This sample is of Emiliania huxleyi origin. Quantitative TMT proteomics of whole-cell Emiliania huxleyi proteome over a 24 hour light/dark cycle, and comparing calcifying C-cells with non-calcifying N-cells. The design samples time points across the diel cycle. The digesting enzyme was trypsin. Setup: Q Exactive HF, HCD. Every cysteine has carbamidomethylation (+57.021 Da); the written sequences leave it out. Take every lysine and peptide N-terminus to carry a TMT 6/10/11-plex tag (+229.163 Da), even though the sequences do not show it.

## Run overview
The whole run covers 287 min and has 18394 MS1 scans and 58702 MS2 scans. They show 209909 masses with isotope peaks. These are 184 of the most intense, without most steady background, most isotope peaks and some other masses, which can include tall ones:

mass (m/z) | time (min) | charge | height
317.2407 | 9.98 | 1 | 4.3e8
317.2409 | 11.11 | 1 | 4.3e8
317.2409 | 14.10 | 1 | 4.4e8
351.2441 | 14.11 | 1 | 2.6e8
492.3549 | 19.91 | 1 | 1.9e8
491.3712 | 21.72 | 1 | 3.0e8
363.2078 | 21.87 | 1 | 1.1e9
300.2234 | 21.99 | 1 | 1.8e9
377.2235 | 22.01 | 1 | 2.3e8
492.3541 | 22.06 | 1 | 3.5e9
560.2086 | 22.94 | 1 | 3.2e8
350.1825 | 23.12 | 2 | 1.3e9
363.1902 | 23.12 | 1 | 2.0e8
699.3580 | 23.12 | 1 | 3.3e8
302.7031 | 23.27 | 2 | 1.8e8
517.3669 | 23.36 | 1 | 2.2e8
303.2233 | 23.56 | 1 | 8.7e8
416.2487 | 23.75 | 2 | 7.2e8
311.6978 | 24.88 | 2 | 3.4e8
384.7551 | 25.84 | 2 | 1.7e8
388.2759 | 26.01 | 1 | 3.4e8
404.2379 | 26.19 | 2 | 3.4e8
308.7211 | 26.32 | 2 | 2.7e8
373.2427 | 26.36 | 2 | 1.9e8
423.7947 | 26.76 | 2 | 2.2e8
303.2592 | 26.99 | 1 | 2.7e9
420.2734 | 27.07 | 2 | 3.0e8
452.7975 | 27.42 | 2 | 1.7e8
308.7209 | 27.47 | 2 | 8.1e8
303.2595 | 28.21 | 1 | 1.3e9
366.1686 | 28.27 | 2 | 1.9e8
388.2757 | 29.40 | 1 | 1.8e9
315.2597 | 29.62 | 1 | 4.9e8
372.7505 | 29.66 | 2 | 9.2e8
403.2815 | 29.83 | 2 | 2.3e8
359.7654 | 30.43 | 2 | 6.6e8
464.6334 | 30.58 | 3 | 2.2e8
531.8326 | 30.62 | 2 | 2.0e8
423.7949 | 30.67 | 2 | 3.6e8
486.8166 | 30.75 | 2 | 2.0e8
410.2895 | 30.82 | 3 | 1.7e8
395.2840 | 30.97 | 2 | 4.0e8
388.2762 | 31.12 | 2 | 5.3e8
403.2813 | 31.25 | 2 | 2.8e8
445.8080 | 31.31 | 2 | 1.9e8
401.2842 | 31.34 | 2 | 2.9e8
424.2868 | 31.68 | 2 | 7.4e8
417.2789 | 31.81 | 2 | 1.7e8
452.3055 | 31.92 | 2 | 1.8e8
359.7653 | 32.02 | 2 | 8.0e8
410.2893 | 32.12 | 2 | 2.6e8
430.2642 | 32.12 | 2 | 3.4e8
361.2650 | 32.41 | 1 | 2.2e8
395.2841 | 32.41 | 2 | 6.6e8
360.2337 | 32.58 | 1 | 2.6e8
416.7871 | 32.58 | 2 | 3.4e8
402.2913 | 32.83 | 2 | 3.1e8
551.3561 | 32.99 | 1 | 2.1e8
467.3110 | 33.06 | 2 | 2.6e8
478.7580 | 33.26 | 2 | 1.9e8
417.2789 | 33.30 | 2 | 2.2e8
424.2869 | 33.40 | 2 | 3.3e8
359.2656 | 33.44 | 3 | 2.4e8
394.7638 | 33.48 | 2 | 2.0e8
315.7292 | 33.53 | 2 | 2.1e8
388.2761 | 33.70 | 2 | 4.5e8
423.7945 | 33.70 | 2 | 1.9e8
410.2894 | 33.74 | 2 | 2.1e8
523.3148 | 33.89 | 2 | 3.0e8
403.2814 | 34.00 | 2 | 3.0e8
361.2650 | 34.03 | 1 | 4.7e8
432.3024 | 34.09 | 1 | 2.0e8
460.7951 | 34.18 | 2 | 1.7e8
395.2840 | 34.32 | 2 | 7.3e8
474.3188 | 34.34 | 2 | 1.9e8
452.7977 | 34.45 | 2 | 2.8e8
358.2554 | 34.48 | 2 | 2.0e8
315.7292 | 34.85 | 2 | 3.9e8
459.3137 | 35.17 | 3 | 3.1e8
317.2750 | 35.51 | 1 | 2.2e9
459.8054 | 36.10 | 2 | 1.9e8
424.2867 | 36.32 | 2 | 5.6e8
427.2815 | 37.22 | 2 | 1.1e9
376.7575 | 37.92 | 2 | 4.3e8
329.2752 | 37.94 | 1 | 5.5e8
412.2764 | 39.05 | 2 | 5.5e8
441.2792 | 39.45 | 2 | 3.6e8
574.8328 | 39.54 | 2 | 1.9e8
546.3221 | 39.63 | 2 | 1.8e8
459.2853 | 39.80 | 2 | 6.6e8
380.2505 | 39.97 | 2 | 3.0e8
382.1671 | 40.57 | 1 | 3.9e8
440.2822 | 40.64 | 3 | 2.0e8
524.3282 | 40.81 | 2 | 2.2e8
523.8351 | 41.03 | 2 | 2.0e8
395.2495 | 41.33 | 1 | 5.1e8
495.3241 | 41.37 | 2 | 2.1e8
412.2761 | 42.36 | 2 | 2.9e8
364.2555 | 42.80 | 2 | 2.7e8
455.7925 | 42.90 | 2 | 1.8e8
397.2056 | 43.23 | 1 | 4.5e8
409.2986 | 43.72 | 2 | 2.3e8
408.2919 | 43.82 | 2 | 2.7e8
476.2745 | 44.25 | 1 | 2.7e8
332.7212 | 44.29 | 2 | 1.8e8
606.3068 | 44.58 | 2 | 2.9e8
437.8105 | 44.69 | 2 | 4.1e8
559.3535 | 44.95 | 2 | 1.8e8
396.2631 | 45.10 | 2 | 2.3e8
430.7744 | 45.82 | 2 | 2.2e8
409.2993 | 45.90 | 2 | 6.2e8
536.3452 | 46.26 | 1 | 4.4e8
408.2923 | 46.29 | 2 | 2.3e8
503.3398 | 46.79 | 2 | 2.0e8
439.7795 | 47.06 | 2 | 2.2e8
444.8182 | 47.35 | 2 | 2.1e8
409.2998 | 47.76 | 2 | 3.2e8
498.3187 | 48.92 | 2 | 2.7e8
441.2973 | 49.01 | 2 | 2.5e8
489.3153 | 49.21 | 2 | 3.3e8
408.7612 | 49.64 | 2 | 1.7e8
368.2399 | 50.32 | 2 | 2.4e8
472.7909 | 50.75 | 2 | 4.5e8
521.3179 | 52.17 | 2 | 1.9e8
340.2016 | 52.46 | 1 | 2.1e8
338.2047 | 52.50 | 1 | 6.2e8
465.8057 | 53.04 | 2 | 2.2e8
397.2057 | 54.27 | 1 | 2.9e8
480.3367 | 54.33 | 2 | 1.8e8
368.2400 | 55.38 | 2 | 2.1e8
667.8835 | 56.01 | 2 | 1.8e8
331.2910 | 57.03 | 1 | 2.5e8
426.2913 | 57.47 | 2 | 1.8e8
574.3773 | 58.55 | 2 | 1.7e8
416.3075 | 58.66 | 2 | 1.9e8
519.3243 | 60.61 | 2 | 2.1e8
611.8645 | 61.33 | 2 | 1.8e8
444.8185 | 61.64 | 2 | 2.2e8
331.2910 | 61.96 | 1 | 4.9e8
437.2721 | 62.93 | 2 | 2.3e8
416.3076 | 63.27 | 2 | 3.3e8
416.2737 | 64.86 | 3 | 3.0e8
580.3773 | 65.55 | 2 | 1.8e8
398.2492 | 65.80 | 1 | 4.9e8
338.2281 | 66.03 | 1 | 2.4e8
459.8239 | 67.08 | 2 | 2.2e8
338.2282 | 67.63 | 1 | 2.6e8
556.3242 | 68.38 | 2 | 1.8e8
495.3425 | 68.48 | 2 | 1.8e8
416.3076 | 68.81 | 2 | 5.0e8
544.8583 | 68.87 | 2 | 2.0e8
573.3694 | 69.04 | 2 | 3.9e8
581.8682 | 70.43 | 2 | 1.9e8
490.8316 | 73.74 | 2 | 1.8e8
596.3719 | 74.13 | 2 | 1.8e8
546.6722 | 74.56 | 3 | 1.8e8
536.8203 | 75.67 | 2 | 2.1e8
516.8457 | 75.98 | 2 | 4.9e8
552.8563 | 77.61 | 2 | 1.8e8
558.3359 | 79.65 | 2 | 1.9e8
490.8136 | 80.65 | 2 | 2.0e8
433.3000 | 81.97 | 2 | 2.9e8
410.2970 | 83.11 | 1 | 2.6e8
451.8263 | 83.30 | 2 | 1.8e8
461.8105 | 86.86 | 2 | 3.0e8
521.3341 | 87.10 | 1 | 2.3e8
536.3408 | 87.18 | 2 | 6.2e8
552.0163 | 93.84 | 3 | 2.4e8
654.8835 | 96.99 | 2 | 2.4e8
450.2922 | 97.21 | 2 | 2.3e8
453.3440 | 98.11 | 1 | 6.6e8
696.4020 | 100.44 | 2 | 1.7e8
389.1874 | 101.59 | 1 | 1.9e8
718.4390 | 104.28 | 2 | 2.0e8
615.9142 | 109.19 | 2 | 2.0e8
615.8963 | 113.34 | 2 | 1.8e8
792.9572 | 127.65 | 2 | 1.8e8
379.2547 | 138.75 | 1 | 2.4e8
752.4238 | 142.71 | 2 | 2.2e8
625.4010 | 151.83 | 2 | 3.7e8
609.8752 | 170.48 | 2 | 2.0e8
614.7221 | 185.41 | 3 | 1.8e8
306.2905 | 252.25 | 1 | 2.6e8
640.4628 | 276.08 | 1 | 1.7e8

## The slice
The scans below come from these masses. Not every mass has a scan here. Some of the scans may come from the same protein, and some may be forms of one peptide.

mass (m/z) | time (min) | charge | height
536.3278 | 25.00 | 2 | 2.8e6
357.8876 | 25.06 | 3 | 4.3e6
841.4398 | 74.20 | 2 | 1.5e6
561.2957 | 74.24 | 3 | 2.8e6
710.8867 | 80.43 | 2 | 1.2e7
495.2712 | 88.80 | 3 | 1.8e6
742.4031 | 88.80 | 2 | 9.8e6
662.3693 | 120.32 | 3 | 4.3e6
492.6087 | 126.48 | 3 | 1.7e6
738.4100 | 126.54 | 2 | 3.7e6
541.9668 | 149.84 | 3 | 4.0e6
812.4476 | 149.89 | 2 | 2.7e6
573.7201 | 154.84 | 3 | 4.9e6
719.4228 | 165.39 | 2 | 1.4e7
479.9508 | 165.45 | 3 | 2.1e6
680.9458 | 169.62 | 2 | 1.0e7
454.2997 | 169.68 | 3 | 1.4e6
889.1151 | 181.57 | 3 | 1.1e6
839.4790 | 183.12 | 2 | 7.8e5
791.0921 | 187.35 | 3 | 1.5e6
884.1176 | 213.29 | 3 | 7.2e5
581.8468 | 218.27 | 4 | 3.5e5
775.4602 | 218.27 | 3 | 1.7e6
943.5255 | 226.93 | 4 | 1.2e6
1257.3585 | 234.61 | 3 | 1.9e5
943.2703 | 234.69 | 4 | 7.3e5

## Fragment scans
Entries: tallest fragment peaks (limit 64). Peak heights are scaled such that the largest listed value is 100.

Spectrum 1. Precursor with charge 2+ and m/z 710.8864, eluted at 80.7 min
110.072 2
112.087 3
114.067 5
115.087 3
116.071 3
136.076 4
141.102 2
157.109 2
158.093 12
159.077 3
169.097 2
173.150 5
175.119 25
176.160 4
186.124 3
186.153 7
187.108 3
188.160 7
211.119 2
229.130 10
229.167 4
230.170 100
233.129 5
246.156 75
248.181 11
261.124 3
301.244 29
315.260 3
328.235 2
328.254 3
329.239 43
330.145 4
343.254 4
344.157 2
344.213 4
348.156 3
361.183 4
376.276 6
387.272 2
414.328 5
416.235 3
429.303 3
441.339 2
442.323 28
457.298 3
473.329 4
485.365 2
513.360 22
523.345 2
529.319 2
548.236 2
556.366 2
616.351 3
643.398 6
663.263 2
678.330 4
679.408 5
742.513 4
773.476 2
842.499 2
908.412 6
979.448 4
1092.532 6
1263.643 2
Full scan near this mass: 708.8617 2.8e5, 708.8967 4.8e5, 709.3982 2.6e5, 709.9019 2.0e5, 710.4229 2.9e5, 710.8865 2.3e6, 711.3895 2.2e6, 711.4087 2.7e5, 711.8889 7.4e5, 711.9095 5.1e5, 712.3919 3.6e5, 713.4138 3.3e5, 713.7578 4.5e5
Assigned peaks: 230.170 cleaved tag, 246.156 y2, 329.239 b1, 301.244 a1, 442.323 b2, 175.119 y1, 513.360 b3, 158.093 y1-NH3, 229.130 y2-NH3, 908.412 y8, 1092.532 y10, 233.129 int(PY-CO), 414.328 a2, 361.183 y3, 330.145 int(PYS-H2O), 979.448 y9, 136.076 imm. Y, 261.124 int(PY), 112.087 imm. R-NH3, 159.077 int(SA), 348.156 int(PYS), 169.097 int(AP), 485.365 a3, 663.263 int(PYSAED), 344.157 y3-NH3, 157.109 y1-H2O, 773.476 b5, 842.499 b6-H2O, 141.102 int(AP-CO), 548.236 int(PYSAE)
Best hit: VIAPYSAEDAR (99%)
From: Pyruvate dehydrogenase E1 component subunit beta (EMIHUDRAFT_434751, R1F548)

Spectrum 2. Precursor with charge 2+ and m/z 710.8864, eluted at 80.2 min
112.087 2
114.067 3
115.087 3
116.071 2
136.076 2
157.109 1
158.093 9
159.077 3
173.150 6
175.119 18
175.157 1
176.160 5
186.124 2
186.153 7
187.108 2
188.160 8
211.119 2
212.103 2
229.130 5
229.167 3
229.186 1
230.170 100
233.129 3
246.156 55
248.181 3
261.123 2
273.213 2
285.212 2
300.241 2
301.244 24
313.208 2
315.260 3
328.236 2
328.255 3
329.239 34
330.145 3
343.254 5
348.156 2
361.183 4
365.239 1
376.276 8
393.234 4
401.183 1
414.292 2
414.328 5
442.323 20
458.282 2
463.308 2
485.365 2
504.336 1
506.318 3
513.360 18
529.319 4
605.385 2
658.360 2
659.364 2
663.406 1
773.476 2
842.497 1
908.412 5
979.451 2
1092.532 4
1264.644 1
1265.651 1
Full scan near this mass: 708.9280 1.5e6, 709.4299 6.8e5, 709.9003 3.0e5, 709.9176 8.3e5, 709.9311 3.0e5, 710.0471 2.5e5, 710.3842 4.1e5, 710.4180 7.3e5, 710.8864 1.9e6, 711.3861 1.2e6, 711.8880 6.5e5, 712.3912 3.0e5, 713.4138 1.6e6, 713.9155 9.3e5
The same precursor as scan 1. Recurring here: that scan's b3, b5, y1, y2, y3, y8, y9 and y10.
Assigned peaks: 230.170 cleaved tag, 246.156 y2, 329.239 b1, 301.244 a1, 442.323 b2, 175.119 y1, 513.360 b3, 158.093 y1-NH3, 229.130 y2-NH3, 908.412 y8, 414.328 a2, 1092.532 y10, 361.183 y3, 233.129 int(PY-CO), 330.145 int(PYS-H2O), 159.077 int(SA), 112.087 imm. R-NH3, 979.451 y9, 348.156 int(PYS), 136.076 imm. Y, 773.476 b5, 261.123 int(PY), 485.365 a3, 157.109 y1-H2O, 842.497 b6-H2O
Best hit: VIAPYSAEDAR (99%)
From: Pyruvate dehydrogenase E1 component subunit beta (EMIHUDRAFT_434751, R1F548)

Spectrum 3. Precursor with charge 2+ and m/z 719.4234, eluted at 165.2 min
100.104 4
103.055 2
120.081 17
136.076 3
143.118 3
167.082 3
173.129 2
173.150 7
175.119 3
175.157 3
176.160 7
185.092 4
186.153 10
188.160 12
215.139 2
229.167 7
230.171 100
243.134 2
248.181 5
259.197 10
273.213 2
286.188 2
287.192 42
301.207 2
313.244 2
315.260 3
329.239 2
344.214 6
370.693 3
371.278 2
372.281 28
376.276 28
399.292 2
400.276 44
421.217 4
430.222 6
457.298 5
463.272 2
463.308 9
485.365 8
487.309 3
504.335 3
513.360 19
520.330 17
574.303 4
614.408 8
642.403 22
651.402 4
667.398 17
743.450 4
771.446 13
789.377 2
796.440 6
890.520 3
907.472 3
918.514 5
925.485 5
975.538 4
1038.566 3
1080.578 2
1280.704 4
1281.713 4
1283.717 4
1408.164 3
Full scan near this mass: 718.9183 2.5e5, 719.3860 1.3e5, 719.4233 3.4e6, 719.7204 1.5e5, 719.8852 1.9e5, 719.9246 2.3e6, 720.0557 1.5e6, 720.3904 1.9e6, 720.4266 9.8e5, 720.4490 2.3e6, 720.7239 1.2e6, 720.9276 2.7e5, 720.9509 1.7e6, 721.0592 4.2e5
Assigned peaks: 230.171 cleaved tag, 400.276 b2, 287.192 b1, 372.281 a2, 376.276 y1, 642.403 b4, 513.360 b3, 120.081 imm. F, 667.398 y4, 520.330 y3, 771.446 b5, 259.197 a1, 463.308 y2, 614.408 a4, 485.365 a3, 796.440 y5, 925.485 y6, 918.514 b6, 975.538 b7, 743.450 a5, 907.472 y6-H2O, 1038.566 y7, 890.520 a6, 215.139 int(LE-CO), 243.134 int(LE)
Best hit: GLLEEFGSK (99%)
From: Pyruvate dehydrogenase E1 component subunit beta (EMIHUDRAFT_434751, R1F548)

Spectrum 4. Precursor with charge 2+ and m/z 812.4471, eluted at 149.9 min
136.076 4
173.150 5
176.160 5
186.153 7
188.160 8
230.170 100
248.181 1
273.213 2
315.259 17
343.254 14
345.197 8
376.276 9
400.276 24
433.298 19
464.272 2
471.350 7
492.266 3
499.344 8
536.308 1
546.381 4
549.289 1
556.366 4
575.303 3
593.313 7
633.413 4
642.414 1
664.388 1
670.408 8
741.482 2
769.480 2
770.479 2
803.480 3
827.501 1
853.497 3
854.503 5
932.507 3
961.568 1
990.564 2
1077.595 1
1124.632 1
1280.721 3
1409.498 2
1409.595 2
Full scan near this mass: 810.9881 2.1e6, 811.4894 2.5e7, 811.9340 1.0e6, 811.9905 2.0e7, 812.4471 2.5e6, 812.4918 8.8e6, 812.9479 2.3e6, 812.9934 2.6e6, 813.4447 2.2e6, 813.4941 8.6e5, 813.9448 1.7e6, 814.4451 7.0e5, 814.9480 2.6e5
Assigned peaks: 230.170 cleaved tag, 376.276 y1, 345.197 b1, 593.313 b3, 932.507 y6, 575.303 b3-H2O, 492.266 b2, 464.272 a2, 536.308 y2
Best hit: DFTVPIGECK (85%)
From: Pyruvate dehydrogenase E1 component subunit beta (EMIHUDRAFT_434751, R1F548)
Probable second peptide in the scan: IGVGNVGYSIGK/2 at m/z 811.49, with 400.276 b2, 433.298 y2, 499.344 b3, 546.381 y3, 556.366 b4, 633.413 y4, 670.408 b5, 769.480 b6, 853.497 y6

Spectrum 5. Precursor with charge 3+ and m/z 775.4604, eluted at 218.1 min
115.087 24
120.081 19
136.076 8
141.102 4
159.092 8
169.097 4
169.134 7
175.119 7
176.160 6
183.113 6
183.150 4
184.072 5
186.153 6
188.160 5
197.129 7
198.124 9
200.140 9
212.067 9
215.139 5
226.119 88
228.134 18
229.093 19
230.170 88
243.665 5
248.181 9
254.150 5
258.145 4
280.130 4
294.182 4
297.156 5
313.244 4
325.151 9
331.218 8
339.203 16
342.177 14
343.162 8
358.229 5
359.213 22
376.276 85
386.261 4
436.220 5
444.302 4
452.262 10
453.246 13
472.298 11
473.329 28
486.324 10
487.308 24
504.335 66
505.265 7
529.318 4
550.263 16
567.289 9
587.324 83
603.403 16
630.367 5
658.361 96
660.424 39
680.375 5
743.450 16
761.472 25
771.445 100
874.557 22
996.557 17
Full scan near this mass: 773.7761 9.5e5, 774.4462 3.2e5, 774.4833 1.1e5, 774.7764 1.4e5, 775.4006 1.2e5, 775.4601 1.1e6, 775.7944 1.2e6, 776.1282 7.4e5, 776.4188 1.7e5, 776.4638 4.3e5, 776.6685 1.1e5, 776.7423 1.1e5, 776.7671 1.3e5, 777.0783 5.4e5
Assigned peaks: 771.445 b5, 658.361 b4, 230.170 cleaved tag, 226.119 int(PQ), 376.276 y1, 587.324 b3, 504.335 y2, 660.424 y4, 761.472 y5, 487.308 y2-NH3, 359.213 b1, 874.557 y6, 229.093 int(NN), 228.134 int(IN), 996.557 b7, 603.403 y3, 339.203 int(LPQ), 743.450 a5, 342.177 int(INN), 453.246 int(PQIN), 472.298 b2, 486.324 y2-H2O, 200.140 int(IN-CO), 198.124 int(PQ-CO), 567.289 int(PQINN), 331.218 a1, 197.129 int(IT-H2O), 215.139 int(IT), 630.367 a4, 680.375 int(PQINNI), 444.302 a2, 258.145 int(TGV)
Best hit: EIDALPQINNIITGVQK (99%)
From: Pyruvate dehydrogenase E1 component subunit beta (EMIHUDRAFT_434751, R1F548)

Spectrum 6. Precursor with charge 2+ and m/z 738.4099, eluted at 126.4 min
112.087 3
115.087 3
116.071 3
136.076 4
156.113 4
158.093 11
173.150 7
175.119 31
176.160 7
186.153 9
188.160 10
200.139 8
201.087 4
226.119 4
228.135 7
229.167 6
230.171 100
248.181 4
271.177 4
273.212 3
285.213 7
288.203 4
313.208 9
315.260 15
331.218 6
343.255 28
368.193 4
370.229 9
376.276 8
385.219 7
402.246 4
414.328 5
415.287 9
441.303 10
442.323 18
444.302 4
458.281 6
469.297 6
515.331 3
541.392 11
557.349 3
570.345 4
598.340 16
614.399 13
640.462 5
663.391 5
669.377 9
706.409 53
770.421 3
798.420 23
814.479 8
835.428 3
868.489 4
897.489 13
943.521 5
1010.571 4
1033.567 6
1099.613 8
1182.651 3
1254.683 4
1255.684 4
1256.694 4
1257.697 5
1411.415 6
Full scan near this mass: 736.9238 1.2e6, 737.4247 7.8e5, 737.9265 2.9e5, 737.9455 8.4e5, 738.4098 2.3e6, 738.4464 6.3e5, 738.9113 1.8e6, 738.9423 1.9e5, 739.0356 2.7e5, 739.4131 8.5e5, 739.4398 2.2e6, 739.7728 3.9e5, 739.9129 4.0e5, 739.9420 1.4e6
Assigned peaks: 230.171 cleaved tag, 706.409 precursor-CH4SO 2+, 175.119 y1, 798.420 b6-CH4SO, 598.340 b4-CH4SO, 897.489 b7-CH4SO, 614.399 y5, 158.093 y1-NH3, 370.229 b2-CH4SO, 669.377 b5-CH4SO, 1099.613 y10, 814.479 y7, 385.219 y3-NH3, 469.297 b3-CH4SO, 943.521 y8, 288.203 y2, 1010.571 b8-CH4SO, 271.177 y2-NH3, 402.246 y3, 112.087 imm. R-NH3, 515.331 y4
Best hit: M[Oxidation]GVEAEVINLR (99%)
From: Pyruvate dehydrogenase E1 component subunit beta (EMIHUDRAFT_434751, R1F548)

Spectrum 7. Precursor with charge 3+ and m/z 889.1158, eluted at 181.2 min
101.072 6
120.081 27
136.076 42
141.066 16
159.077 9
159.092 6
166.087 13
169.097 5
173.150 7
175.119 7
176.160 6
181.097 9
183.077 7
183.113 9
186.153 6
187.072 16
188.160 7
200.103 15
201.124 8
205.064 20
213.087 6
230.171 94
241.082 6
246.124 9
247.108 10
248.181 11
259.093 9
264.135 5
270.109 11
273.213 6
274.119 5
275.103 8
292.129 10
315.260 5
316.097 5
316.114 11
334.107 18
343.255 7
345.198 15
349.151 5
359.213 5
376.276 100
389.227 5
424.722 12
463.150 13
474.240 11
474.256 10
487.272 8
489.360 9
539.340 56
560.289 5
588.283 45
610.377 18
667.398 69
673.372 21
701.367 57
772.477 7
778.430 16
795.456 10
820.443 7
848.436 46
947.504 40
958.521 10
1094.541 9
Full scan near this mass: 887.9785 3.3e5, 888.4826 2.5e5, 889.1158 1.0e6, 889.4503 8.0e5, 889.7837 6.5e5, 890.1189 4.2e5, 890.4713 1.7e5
Assigned peaks: 376.276 y1, 230.171 cleaved tag, 667.398 y4, 701.367 b4, 539.340 y2, 848.436 b5, 588.283 b3, 136.076 imm. Y, 947.504 b6, 120.081 imm. F, 673.372 a4, 205.064 int(M[Oxidation]G), 334.107 int(M[Oxidation]GE), 610.377 y3, 187.072 int(GE), 778.430 y5-NH3, 200.103 int(AQ), 345.198 b1, 463.150 int(M[Oxidation]GEE), 316.114 int(GEE), 474.240 b2, 292.129 int(QY), 958.521 y6, 795.456 y5, 159.077 int(GE-CO), 1094.541 b7, 259.093 int(EE), 820.443 a5, 241.082 int(EE-H2O), 101.072 imm. Q, 560.289 a3, 349.151 int(YQG), 264.135 int(QY-CO), 316.097 int(M[Oxidation]GE-H2O)
Best hit: DENIFVM[Oxidation]GEEVAQYQGAYK (99%)
From: Pyruvate dehydrogenase E1 component subunit beta (EMIHUDRAFT_434751, R1F548)

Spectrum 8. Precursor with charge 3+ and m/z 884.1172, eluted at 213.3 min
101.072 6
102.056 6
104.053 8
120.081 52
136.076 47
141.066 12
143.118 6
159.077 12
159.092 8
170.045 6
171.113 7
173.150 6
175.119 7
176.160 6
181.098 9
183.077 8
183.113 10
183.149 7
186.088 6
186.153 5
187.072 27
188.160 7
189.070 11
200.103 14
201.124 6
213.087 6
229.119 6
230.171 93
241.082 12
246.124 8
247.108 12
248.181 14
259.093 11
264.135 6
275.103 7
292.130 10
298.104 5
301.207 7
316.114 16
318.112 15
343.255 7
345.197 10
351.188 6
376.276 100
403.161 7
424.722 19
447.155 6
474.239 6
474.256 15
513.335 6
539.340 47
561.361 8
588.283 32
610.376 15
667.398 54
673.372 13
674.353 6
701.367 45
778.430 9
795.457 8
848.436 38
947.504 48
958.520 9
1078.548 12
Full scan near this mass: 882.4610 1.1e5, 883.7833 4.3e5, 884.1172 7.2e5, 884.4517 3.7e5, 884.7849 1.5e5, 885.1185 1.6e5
Assigned peaks: 376.276 y1, 230.171 cleaved tag, 667.398 y4, 120.081 imm. F, 947.504 b6, 136.076 imm. Y, 539.340 y2, 701.367 b4, 848.436 b5, 588.283 b3, 187.072 int(GE), 316.114 int(GEE), 610.376 y3, 318.112 int(MGE), 200.103 int(AQ), 673.372 a4, 159.077 int(GE-CO), 1078.548 b7, 241.082 int(EE-H2O), 259.093 int(EE), 189.070 int(MG), 292.130 int(QY), 345.197 b1, 958.520 y6, 778.430 y5-NH3, 795.457 y5, 104.053 imm. M, 171.113 int(VA), 447.155 int(MGEE), 102.056 imm. E, 101.072 imm. Q, 143.118 int(VA-CO), 229.119 int(EV), 201.124 int(EV-CO), 186.088 int(QG), 264.135 int(QY-CO), 474.239 b2, 298.104 int(GEE-H2O)
Best hit: DENIFVMGEEVAQYQGAYK with an M+1 precursor (99%)
From: Pyruvate dehydrogenase E1 component subunit beta (EMIHUDRAFT_434751, R1F548)

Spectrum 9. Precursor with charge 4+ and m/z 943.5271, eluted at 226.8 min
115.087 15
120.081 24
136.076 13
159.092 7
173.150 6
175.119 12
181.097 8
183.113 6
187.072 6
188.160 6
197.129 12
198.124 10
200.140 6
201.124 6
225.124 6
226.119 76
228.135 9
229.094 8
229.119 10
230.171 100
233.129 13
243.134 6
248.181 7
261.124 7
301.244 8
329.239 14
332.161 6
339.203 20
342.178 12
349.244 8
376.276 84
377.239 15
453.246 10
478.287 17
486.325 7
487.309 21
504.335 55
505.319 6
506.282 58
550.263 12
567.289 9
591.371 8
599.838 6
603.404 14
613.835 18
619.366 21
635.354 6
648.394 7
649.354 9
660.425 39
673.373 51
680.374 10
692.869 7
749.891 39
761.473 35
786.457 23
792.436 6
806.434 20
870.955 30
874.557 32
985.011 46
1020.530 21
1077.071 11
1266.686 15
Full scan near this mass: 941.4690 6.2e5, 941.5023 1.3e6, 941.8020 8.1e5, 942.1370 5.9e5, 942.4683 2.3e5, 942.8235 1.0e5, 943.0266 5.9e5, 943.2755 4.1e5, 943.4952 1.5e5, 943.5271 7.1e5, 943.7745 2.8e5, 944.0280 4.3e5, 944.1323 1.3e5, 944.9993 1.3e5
Assigned peaks: 230.171 cleaved tag, 376.276 y1, 504.335 y2, 673.373 b5, 660.425 y4, 761.473 y5, 874.557 y6, 786.457 b6, 487.309 b3, 339.203 int(LPQ), 329.239 b1, 603.404 y3, 136.076 imm. Y, 342.178 int(INN), 453.246 int(PQIN), 680.374 int(PQINNI), 567.289 int(PQINN), 301.244 a1, 486.325 y2-H2O, 332.161 int(PYA)
Best hit: VTGADIPM[Oxidation]PYASNLEIDALPQINNIITGVQK with an M+1 precursor (75%)
From: Pyruvate dehydrogenase E1 component subunit beta (EMIHUDRAFT_434751, R1F548), if the peptide is right

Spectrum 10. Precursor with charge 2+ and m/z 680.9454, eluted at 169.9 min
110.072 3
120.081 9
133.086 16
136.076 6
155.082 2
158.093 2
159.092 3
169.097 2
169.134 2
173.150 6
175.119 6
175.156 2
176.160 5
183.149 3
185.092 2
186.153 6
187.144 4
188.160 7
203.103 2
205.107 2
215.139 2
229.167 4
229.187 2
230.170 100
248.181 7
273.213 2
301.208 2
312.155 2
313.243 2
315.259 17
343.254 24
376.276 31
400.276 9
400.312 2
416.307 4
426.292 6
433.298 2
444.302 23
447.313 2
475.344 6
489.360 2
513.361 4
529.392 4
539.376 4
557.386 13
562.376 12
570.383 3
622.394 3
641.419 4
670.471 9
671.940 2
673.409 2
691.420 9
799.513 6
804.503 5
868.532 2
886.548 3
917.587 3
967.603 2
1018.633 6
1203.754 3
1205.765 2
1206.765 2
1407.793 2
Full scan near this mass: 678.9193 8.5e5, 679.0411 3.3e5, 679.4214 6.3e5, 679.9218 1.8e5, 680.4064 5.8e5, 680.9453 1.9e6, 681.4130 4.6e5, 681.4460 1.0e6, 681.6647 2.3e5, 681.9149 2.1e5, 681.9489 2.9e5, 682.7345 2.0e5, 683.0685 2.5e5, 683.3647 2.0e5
Assigned peaks: 230.170 cleaved tag, 376.276 y1, 343.254 b1, 444.302 b2, 315.259 a1, 557.386 b3, 562.376 y3, 670.471 b4, 691.420 y4, 475.344 y2, 426.292 b2-H2O, 1018.633 y7, 799.513 b5, 804.503 y5, 416.307 a2, 529.392 a3, 187.144 int(TI-CO), 539.376 b3-H2O, 886.548 b6, 917.587 y6, 673.409 y4-H2O, 868.532 b6-H2O, 215.139 int(TI), 671.940 precursor-H2O 2+, 967.603 b7-H2O
Best hit: LTIIESVK (99%)
From: Pyruvate dehydrogenase E1 component subunit beta (EMIHUDRAFT_434751, R1F548)

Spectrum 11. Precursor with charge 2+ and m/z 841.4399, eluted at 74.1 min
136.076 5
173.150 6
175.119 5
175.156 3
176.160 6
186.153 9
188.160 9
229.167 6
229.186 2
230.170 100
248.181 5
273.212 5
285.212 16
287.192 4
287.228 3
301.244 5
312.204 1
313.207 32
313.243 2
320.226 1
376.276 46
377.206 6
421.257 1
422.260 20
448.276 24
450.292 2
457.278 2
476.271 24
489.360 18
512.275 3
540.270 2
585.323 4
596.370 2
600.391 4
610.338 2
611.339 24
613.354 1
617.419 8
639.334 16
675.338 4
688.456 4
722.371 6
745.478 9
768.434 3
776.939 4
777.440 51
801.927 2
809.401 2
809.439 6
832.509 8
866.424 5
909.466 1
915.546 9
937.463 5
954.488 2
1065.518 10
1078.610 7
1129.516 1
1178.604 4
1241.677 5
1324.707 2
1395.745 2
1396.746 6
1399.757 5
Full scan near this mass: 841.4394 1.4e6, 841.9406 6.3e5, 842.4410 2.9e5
Assigned peaks: 230.170 cleaved tag, 376.276 y1, 476.271 b2-CH4SO, 489.360 y2, 639.334 b3-CH4SO, 915.546 y7-CH4SO, 745.478 y5, 832.509 y6, 617.419 y3, 1078.610 y8-CH4SO, 377.206 b1, 809.439 precursor-CH4SO 2+, 1241.677 y9-CH4SO, 136.076 imm. Y, 675.338 a3, 600.391 y3-NH3, 688.456 y4, 512.275 a2, 540.270 b2, 1129.516 b8-CH4SO
Best hit: M[Oxidation]YYM[Oxidation]SGAQIK (99%)
From: Pyruvate dehydrogenase E1 component subunit beta (EMIHUDRAFT_434751, R1F548)

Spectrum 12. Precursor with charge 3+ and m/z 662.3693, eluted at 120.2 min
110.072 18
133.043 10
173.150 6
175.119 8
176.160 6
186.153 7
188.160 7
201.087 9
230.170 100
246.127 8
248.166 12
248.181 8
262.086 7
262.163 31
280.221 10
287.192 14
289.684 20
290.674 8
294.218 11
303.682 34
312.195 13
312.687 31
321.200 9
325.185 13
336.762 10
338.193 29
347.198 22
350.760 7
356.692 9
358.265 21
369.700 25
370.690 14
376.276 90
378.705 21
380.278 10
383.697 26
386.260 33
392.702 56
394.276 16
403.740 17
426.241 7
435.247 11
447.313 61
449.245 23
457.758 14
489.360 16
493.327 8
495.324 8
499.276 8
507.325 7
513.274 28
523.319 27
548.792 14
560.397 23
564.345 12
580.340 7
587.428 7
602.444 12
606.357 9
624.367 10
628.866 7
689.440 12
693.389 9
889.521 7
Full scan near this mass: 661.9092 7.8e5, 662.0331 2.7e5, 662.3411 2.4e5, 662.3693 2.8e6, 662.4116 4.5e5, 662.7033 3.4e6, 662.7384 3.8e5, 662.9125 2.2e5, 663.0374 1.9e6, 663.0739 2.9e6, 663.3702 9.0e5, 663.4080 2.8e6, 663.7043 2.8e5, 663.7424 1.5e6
Assigned peaks: 230.170 cleaved tag, 376.276 y1, 447.313 y2, 392.702 b5 2+, 303.682 b4-H2O 2+, 386.260 b2, 312.687 b4 2+, 262.163 b3 2+, 513.274 b7 2+, 523.319 b3, 383.697 b5-H2O 2+, 560.397 y3, 449.245 b6 2+, 358.265 a2, 110.072 imm. H, 548.792 b8 2+, 287.192 b1, 689.440 y4, 624.367 b4, 133.043 imm. C(cam), 606.357 b4-H2O, 201.087 int(AE), 495.324 a3, 889.521 y6, 262.086 int(TC)
Best hit: GVHTCLQAAEELAK (99%)
From: Pyruvate dehydrogenase E1 component subunit beta (EMIHUDRAFT_434751, R1F548)

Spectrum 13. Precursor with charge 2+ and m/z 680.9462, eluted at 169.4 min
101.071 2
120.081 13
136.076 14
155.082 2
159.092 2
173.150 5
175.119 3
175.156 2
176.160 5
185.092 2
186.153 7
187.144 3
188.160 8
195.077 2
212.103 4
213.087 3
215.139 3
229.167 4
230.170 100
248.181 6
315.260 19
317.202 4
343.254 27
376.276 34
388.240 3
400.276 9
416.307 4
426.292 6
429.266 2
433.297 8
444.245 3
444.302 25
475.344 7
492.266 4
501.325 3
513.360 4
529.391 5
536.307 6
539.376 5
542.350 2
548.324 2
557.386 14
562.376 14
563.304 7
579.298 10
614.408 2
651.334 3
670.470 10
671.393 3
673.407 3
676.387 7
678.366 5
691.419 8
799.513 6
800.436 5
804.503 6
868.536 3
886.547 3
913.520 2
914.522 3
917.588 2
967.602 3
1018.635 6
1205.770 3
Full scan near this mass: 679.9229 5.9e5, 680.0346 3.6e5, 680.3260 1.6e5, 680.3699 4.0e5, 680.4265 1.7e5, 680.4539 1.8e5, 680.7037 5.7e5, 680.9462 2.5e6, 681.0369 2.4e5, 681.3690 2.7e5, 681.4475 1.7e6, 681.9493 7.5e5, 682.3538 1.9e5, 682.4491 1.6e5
Same precursor as scan 10. Recurring here: scan 10's b6, y1, y2, y3, y4, y5, y6 and y7.
Assigned peaks: 230.170 cleaved tag, 376.276 y1, 343.254 b1, 444.302 b2, 315.260 a1, 562.376 y3, 557.386 b3, 670.470 b4, 691.419 y4, 475.344 y2, 799.513 b5, 804.503 y5, 1018.635 y7, 426.292 b2-H2O, 529.391 a3, 539.376 b3-H2O, 416.307 a2, 215.139 int(TI), 673.407 y4-H2O, 886.547 b6, 868.536 b6-H2O, 967.602 b7-H2O, 187.144 int(TI-CO), 917.588 y6
Best hit: LTIIESVK (99%)
From: Pyruvate dehydrogenase E1 component subunit beta (EMIHUDRAFT_434751, R1F548)

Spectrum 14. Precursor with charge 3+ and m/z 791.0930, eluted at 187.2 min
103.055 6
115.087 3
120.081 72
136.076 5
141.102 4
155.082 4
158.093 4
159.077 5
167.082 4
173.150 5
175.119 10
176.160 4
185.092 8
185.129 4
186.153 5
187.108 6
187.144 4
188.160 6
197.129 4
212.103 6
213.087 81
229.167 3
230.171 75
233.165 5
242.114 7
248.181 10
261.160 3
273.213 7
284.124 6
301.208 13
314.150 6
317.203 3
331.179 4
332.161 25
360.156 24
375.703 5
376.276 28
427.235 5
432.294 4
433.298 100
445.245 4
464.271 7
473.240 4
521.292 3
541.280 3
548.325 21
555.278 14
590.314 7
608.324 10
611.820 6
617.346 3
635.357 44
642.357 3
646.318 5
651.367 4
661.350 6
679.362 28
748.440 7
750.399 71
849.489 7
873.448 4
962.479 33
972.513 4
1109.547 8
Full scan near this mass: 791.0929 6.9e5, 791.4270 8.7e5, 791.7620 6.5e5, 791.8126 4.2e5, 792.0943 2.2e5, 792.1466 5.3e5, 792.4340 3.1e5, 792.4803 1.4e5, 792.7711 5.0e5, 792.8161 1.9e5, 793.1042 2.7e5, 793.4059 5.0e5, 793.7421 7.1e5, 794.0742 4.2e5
Assigned peaks: 433.298 y2, 213.087 int(PD), 230.171 cleaved tag, 120.081 imm. F, 750.399 b6, 635.357 y4, 962.479 b8, 376.276 y1, 679.362 b5, 360.156 int(PDF), 548.325 y3, 301.208 b1, 608.324 b4, 185.092 int(PD-CO), 1109.547 b9, 273.213 a1, 849.489 y6, 590.314 b4-H2O, 748.440 y5, 464.271 b2, 661.350 b5-H2O, 284.124 int(APD), 159.077 int(SA), 233.165 int(FL-CO), 136.076 imm. Y, 651.367 a5, 185.129 int(LA), 473.240 int(PDFL), 521.292 b3, 617.346 y4-H2O, 261.160 int(FL)
Best hit: AYGSAAPDFLAASATISDGK (99%)
From: Uncharacterized protein (EMIHUDRAFT_463656, R1EMN8)

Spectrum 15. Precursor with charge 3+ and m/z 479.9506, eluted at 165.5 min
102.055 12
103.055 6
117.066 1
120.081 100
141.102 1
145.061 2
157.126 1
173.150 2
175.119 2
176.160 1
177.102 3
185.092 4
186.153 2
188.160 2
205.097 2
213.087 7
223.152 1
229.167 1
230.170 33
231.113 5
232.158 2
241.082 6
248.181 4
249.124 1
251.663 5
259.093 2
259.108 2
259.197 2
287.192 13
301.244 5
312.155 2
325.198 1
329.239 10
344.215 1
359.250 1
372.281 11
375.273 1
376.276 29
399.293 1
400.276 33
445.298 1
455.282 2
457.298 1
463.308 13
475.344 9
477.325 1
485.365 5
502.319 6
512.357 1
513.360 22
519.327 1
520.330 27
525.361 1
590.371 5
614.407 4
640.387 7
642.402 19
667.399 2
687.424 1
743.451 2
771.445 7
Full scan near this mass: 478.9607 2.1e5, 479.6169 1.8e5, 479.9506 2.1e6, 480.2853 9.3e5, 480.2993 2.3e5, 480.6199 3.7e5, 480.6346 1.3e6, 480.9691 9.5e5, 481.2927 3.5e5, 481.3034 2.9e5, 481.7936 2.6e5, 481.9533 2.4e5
Same neutral mass as scan 3, in a different charge state and at about the same time. Recurring here: that scan's b2, b3, b4, b5, y1, y2, y3 and y4.
Assigned peaks: 120.081 imm. F, 230.170 cleaved tag, 400.276 b2, 376.276 y1, 520.330 y3, 513.360 b3, 642.402 b4, 463.308 y2, 287.192 b1, 102.055 imm. E, 372.281 a2, 771.445 b5, 502.319 y3-H2O, 241.082 int(EE-H2O), 251.663 y3-H2O 2+, 485.365 a3, 614.407 a4, 177.102 int(FG-CO), 667.399 y4, 743.451 a5, 205.097 int(FG), 259.197 a1, 145.061 int(GS), 232.158 y2 2+, 259.093 int(EE), 325.198 y4-H2O 2+, 223.152 y2-H2O 2+, 359.250 y1-NH3, 117.066 int(GS-CO), 445.298 y2-H2O
Best hit: GLLEEFGSK (99%)
From: Pyruvate dehydrogenase E1 component subunit beta (EMIHUDRAFT_434751, R1F548)
Probable second peptide in the scan: VPVDLPDVK/3 at m/z 480.64, with 475.344 y2, 525.361 b3, 590.371 y3, 640.387 b4, 687.424 y4

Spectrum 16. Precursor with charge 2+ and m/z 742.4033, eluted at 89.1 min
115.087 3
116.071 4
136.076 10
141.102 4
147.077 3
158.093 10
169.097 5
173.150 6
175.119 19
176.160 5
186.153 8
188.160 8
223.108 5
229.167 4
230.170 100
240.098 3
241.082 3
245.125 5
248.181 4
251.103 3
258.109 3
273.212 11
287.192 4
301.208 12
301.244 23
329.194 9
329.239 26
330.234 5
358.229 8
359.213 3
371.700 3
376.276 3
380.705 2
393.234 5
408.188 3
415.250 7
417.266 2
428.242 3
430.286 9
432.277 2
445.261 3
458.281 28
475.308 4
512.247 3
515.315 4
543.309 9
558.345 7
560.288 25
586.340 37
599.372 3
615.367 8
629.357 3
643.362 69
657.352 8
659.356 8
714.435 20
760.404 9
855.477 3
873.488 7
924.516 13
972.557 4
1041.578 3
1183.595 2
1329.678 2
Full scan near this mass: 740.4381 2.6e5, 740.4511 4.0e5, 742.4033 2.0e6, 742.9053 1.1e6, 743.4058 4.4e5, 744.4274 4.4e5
Assigned peaks: 230.170 cleaved tag, 560.288 b4, 175.119 y1, 924.516 y8, 301.208 b1, 273.212 a1, 158.093 y1-NH3, 136.076 imm. Y, 760.404 b6, 659.356 b5, 358.229 b2, 873.488 b7, 330.234 a2, 245.125 y2-NH3, 972.557 b8, 445.261 b3, 855.477 b7-H2O, 512.247 y4, 1041.578 b9-H2O, 408.188 y3-NH3, 417.266 a3, 1183.595 y11
Best hit: AGSDVTLVSYSR (99%)
From: Pyruvate dehydrogenase E1 component subunit beta (EMIHUDRAFT_434751, R1F548)

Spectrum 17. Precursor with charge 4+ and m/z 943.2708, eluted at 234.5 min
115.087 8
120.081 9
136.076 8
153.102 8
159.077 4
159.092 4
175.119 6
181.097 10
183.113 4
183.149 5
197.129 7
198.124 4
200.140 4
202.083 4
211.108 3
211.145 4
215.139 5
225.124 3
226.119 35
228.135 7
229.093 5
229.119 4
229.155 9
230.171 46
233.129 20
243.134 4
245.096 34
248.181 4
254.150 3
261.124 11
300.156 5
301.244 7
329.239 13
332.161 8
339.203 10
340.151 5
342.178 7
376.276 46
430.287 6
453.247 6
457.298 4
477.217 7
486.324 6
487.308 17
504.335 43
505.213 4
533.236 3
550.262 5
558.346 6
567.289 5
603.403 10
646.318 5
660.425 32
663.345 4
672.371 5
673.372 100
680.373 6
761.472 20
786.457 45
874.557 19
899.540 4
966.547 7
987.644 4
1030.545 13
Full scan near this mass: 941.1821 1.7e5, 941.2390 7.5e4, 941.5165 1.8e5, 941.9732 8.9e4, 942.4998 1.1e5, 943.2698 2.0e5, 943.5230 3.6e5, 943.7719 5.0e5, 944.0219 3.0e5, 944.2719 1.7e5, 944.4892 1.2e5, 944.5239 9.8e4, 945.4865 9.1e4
Compared with scan 5, the neutral mass is about 1445.69 Da heavier. Shared peaks include scan 5's y1, y2, y3, y4, y5 and y6.
Assigned peaks: 673.372 b5, 230.171 cleaved tag, 376.276 y1, 786.457 b6, 504.335 y2, 226.119 int(PQ), 245.096 int(PM[Oxidation]), 660.425 y4, 761.472 y5, 233.129 int(PY-CO), 874.557 y6, 487.308 b3, 1030.545 b8, 329.239 b1, 261.124 int(PY), 339.203 int(LPQ), 603.403 y3, 332.161 int(PYA), 136.076 imm. Y, 228.135 int(NL), 197.129 int(IT-H2O), 301.244 a1, 342.178 int(INN), 966.547 b8-CH4SO, 558.346 b4, 680.373 int(PQINNI), 486.324 y2-H2O, 453.247 int(PQIN), 430.287 b2, 229.093 int(NN), 646.318 int(PYASNL), 567.289 int(PQINN), 183.149 int(IP-CO), 215.139 int(IT), 300.156 int(ADI), 243.134 int(LE), 987.644 y7, 198.124 int(PQ-CO), 202.083 int(SN), 229.119 int(DI), 200.140 int(NL-CO), 505.213 int(PM[Oxidation]PY), 211.145 int(IP), 159.077 int(TG), 225.124 int(LE-H2O), 533.236 int(PYASN)
Best hit: VTGADIPM[Oxidation]PYASNLEIDALPQINNIITGVQK (90%)
From: Pyruvate dehydrogenase E1 component subunit beta (EMIHUDRAFT_434751, R1F548)

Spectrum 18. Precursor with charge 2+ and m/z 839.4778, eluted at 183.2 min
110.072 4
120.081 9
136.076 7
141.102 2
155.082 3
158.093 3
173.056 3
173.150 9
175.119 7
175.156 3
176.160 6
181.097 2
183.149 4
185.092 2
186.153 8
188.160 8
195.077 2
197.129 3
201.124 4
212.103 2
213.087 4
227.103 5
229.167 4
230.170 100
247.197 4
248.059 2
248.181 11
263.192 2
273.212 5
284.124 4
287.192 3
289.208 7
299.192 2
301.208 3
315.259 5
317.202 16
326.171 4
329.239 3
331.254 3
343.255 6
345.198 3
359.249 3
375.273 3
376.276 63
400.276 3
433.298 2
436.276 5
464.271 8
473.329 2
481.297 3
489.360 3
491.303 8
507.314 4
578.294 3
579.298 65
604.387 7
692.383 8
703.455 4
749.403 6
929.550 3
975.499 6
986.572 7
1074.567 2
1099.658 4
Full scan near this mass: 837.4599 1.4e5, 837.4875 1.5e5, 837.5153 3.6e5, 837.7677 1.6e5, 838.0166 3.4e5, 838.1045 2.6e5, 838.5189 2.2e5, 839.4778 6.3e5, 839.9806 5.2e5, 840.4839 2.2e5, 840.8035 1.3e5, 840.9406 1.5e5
Assigned peaks: 230.170 cleaved tag, 579.298 b3, 376.276 y1, 317.202 b1, 120.081 imm. F, 491.303 y2, 464.271 b2, 692.383 b4, 986.572 y7, 604.387 y3, 289.208 a1, 975.499 b7, 749.403 b5, 227.103 int(PE), 436.276 a2, 1099.658 y8, 326.171 int(PEV), 703.455 y4, 284.124 int(GPE), 929.550 y6, 155.082 int(GP), 359.249 y1-NH3, 1074.567 b8
Best hit: SFDIGPEVLDK (99%)
From: Pyruvate dehydrogenase E1 component subunit beta (EMIHUDRAFT_434751, R1F548)

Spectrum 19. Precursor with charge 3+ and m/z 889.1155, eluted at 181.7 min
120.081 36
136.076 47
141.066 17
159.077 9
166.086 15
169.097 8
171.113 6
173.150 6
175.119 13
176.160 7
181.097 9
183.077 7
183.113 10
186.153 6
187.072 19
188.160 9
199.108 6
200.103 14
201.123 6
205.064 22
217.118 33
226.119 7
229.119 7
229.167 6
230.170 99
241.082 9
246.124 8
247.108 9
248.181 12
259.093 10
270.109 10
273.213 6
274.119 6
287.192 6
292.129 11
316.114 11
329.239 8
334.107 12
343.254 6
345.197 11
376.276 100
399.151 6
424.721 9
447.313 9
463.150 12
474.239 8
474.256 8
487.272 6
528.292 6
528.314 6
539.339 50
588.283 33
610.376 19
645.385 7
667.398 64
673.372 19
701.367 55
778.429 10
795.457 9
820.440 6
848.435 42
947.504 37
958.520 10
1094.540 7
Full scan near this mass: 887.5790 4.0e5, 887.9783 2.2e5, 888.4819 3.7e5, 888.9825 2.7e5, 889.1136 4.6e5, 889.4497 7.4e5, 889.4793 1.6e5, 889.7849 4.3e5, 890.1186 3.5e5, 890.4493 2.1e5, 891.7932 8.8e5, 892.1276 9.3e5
The same precursor as scan 7. The peaks in common include scan 7's b6, b7, y1, y2, y3, y4, y5 and y6.
Assigned peaks: 376.276 y1, 230.170 cleaved tag, 667.398 y4, 701.367 b4, 539.339 y2, 136.076 imm. Y, 848.435 b5, 947.504 b6, 120.081 imm. F, 588.283 b3, 205.064 int(M[Oxidation]G), 187.072 int(GE), 673.372 a4, 610.376 y3, 200.103 int(AQ), 334.107 int(M[Oxidation]GE), 463.150 int(M[Oxidation]GEE), 292.129 int(QY), 345.197 b1, 316.114 int(GEE), 778.429 y5-NH3, 958.520 y6, 259.093 int(EE), 241.082 int(EE-H2O), 795.457 y5, 159.077 int(GE-CO), 474.239 b2, 1094.540 b7, 229.119 int(EV), 171.113 int(VA), 820.440 a5, 201.123 int(EV-CO)
Best hit: DENIFVM[Oxidation]GEEVAQYQGAYK (99%)
From: Pyruvate dehydrogenase E1 component subunit beta (EMIHUDRAFT_434751, R1F548)

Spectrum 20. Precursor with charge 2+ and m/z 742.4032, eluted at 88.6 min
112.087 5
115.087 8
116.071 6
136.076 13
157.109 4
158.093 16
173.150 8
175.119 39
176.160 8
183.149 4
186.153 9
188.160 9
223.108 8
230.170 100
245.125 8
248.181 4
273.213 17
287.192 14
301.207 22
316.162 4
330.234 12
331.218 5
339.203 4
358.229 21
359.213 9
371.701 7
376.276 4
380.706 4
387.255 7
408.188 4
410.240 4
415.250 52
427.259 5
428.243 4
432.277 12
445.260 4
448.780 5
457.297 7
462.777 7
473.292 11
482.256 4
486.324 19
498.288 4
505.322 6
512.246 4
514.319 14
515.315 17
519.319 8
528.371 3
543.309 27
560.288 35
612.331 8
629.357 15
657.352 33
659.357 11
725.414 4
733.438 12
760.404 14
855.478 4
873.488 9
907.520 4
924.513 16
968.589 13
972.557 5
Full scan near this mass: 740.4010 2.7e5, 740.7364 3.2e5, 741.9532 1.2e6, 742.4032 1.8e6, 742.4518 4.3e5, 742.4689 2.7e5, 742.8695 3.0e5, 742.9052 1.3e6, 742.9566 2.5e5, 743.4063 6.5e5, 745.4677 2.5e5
Same precursor as scan 16. Shared peaks include scan 16's b4, b5, b6, b7, b8, y1, y4 and y8.
Assigned peaks: 230.170 cleaved tag, 175.119 y1, 560.288 b4, 301.207 b1, 358.229 b2, 273.213 a1, 924.513 y8, 158.093 y1-NH3, 760.404 b6, 136.076 imm. Y, 330.234 a2, 659.357 b5, 873.488 b7, 245.125 y2-NH3, 112.087 imm. R-NH3, 972.557 b8, 512.246 y4, 855.478 b7-H2O, 157.109 y1-H2O, 445.260 b3, 408.188 y3-NH3
Best hit: AGSDVTLVSYSR (99%)
From: Pyruvate dehydrogenase E1 component subunit beta (EMIHUDRAFT_434751, R1F548)

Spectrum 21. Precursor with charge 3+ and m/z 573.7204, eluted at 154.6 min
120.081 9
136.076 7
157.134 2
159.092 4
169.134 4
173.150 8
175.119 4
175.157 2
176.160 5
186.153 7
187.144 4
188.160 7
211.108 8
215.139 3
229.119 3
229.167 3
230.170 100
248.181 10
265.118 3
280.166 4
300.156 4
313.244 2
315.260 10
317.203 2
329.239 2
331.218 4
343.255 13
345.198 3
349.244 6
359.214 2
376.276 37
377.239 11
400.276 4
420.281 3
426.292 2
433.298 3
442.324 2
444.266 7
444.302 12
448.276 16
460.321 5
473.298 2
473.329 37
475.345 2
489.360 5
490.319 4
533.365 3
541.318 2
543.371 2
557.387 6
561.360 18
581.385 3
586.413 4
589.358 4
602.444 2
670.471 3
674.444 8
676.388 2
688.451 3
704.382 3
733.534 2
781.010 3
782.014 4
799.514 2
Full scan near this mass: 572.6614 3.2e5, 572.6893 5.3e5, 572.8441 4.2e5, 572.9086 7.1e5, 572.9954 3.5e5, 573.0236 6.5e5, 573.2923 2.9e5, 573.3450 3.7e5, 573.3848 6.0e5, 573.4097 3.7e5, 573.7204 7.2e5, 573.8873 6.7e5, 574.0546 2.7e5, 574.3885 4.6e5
Assigned peaks: 230.170 cleaved tag, 376.276 y1, 343.255 b1, 444.302 b2, 315.260 a1, 557.387 b3, 460.321 y4 2+, 581.385 y6 2+, 688.451 y8 2+, 670.471 b4, 426.292 b2-H2O, 733.534 y2, 799.514 b5
Best hit: LTIIESVKK with an M+1 precursor (99%)
From: Pyruvate dehydrogenase E1 component subunit beta (EMIHUDRAFT_434751, R1F548)

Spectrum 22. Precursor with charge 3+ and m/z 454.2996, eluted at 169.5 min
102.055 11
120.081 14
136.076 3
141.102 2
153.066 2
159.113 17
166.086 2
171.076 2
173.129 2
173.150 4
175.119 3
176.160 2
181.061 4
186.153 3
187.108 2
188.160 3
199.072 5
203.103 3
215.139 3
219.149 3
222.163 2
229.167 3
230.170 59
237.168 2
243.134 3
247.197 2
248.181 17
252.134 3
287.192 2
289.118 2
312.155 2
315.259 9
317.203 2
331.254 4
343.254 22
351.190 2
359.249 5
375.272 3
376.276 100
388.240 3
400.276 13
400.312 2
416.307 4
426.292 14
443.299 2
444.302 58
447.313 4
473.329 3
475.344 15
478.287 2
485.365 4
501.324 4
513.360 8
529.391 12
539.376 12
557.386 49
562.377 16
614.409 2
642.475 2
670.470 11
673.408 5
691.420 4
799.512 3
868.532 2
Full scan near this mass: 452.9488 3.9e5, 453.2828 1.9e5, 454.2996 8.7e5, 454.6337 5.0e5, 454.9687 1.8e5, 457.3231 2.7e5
The same neutral mass as scan 10, in a different charge state and at about the same time. The peaks in common include that scan's b2, b3, b4, b5, y1, y2, y3 and y4.
Assigned peaks: 376.276 y1, 230.170 cleaved tag, 444.302 b2, 557.386 b3, 343.254 b1, 159.113 int(SV-CO), 562.377 y3, 475.344 y2, 426.292 b2-H2O, 529.391 a3, 539.376 b3-H2O, 670.470 b4, 102.055 imm. E, 315.259 a1, 359.249 y1-NH3, 673.408 y4-H2O, 691.420 y4, 416.307 a2, 243.134 int(IE), 799.512 b5, 215.139 int(TI), 868.532 b6-H2O, 642.475 a4, 187.108 int(SV)
Best hit: LTIIESVK (99%)
From: Pyruvate dehydrogenase E1 component subunit beta (EMIHUDRAFT_434751, R1F548)

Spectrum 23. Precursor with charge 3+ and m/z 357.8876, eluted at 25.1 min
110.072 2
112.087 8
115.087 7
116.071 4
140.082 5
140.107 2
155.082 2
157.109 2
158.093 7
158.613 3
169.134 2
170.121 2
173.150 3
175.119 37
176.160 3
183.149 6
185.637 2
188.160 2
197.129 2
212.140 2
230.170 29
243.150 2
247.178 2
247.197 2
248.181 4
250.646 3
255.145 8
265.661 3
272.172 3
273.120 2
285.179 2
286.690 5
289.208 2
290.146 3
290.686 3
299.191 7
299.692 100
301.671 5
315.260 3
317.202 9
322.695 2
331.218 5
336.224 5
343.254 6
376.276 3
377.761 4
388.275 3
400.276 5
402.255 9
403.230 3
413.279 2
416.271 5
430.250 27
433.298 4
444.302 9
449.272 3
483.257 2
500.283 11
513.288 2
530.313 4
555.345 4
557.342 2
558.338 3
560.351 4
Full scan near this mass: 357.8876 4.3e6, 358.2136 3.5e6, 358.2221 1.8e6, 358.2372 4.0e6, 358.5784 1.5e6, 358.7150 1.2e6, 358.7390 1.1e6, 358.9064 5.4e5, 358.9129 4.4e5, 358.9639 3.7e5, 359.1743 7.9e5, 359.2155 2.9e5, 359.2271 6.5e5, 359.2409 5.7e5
Assigned peaks: 175.119 y1, 230.170 cleaved tag, 500.283 y4, 317.202 b1, 112.087 imm. R-NH3, 158.093 y1-NH3, 286.690 b3 2+, 416.271 b2, 555.345 b3-NH3, 403.230 y3, 388.275 a2, 250.646 y4 2+, 449.272 b6 2+, 290.146 y2, 157.109 y1-H2O, 289.208 a1, 273.120 y2-NH3, 483.257 y4-NH3
Best hit: SVRPLDR (90%)
From: Pyruvate dehydrogenase E1 component subunit beta (EMIHUDRAFT_434751, R1F548)

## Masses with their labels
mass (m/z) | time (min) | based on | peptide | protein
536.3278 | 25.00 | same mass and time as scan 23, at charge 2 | SVRPLDR | Pyruvate dehydrogenase E1 component subunit beta (R1F548)
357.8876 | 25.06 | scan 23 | SVRPLDR | Pyruvate dehydrogenase E1 component subunit beta (R1F548)
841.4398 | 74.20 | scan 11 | M[Oxidation]YYM[Oxidation]SGAQIK | Pyruvate dehydrogenase E1 component subunit beta (R1F548)
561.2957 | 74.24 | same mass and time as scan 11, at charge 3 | M[Oxidation]YYM[Oxidation]SGAQIK | Pyruvate dehydrogenase E1 component subunit beta (R1F548)
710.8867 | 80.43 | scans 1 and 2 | VIAPYSAEDAR | Pyruvate dehydrogenase E1 component subunit beta (R1F548)
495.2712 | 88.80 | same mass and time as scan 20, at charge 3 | AGSDVTLVSYSR | Pyruvate dehydrogenase E1 component subunit beta (R1F548)
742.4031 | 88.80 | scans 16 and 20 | AGSDVTLVSYSR | Pyruvate dehydrogenase E1 component subunit beta (R1F548)
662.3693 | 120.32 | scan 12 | GVHTCLQAAEELAK | Pyruvate dehydrogenase E1 component subunit beta (R1F548)
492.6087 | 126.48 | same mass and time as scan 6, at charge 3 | M[Oxidation]GVEAEVINLR | Pyruvate dehydrogenase E1 component subunit beta (R1F548)
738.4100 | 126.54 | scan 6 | M[Oxidation]GVEAEVINLR | Pyruvate dehydrogenase E1 component subunit beta (R1F548)
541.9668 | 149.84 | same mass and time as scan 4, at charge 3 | DFTVPIGECK | Pyruvate dehydrogenase E1 component subunit beta (R1F548)
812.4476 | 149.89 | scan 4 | DFTVPIGECK | Pyruvate dehydrogenase E1 component subunit beta (R1F548)
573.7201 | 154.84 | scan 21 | LTIIESVKK with an M+1 precursor | Pyruvate dehydrogenase E1 component subunit beta (R1F548)
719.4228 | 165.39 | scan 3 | GLLEEFGSK | Pyruvate dehydrogenase E1 component subunit beta (R1F548)
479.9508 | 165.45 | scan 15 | GLLEEFGSK | Pyruvate dehydrogenase E1 component subunit beta (R1F548)
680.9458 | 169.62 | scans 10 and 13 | LTIIESVK | Pyruvate dehydrogenase E1 component subunit beta (R1F548)
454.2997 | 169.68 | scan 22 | LTIIESVK | Pyruvate dehydrogenase E1 component subunit beta (R1F548)
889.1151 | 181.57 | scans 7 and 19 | DENIFVM[Oxidation]GEEVAQYQGAYK | Pyruvate dehydrogenase E1 component subunit beta (R1F548)
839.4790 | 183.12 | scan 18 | SFDIGPEVLDK | Pyruvate dehydrogenase E1 component subunit beta (R1F548)
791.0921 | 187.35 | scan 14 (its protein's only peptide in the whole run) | AYGSAAPDFLAASATISDGK | Uncharacterized protein (R1EMN8) (rests on one peptide)
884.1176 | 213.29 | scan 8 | DENIFVMGEEVAQYQGAYK with an M+1 precursor | Pyruvate dehydrogenase E1 component subunit beta (R1F548)
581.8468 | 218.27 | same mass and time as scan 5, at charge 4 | EIDALPQINNIITGVQK | Pyruvate dehydrogenase E1 component subunit beta (R1F548)
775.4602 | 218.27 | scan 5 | EIDALPQINNIITGVQK | Pyruvate dehydrogenase E1 component subunit beta (R1F548)
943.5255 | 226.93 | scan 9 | VTGADIPM[Oxidation]PYASNLEIDALPQINNIITGVQK with an M+1 precursor (uncertain) | Pyruvate dehydrogenase E1 component subunit beta (R1F548), if the peptide is right
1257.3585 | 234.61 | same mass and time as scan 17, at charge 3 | VTGADIPM[Oxidation]PYASNLEIDALPQINNIITGVQK | Pyruvate dehydrogenase E1 component subunit beta (R1F548)
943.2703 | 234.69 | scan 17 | VTGADIPM[Oxidation]PYASNLEIDALPQINNIITGVQK | Pyruvate dehydrogenase E1 component subunit beta (R1F548)

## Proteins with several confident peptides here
- Scans 1, 2, 3, 4, 5, 6, 7, 8, 10, 11, 12, 13, 15, 16, 17, 18, 19, 20, 21, 22 and 23: 14 peptides of Pyruvate dehydrogenase E1 component subunit beta (EMIHUDRAFT_434751, R1F548). These scans cover residues 44-62, 66-74, 124-133, 176-186, 211-231, 235-287 and 335-365 of its 370 residues. Scan 9 may belong here too.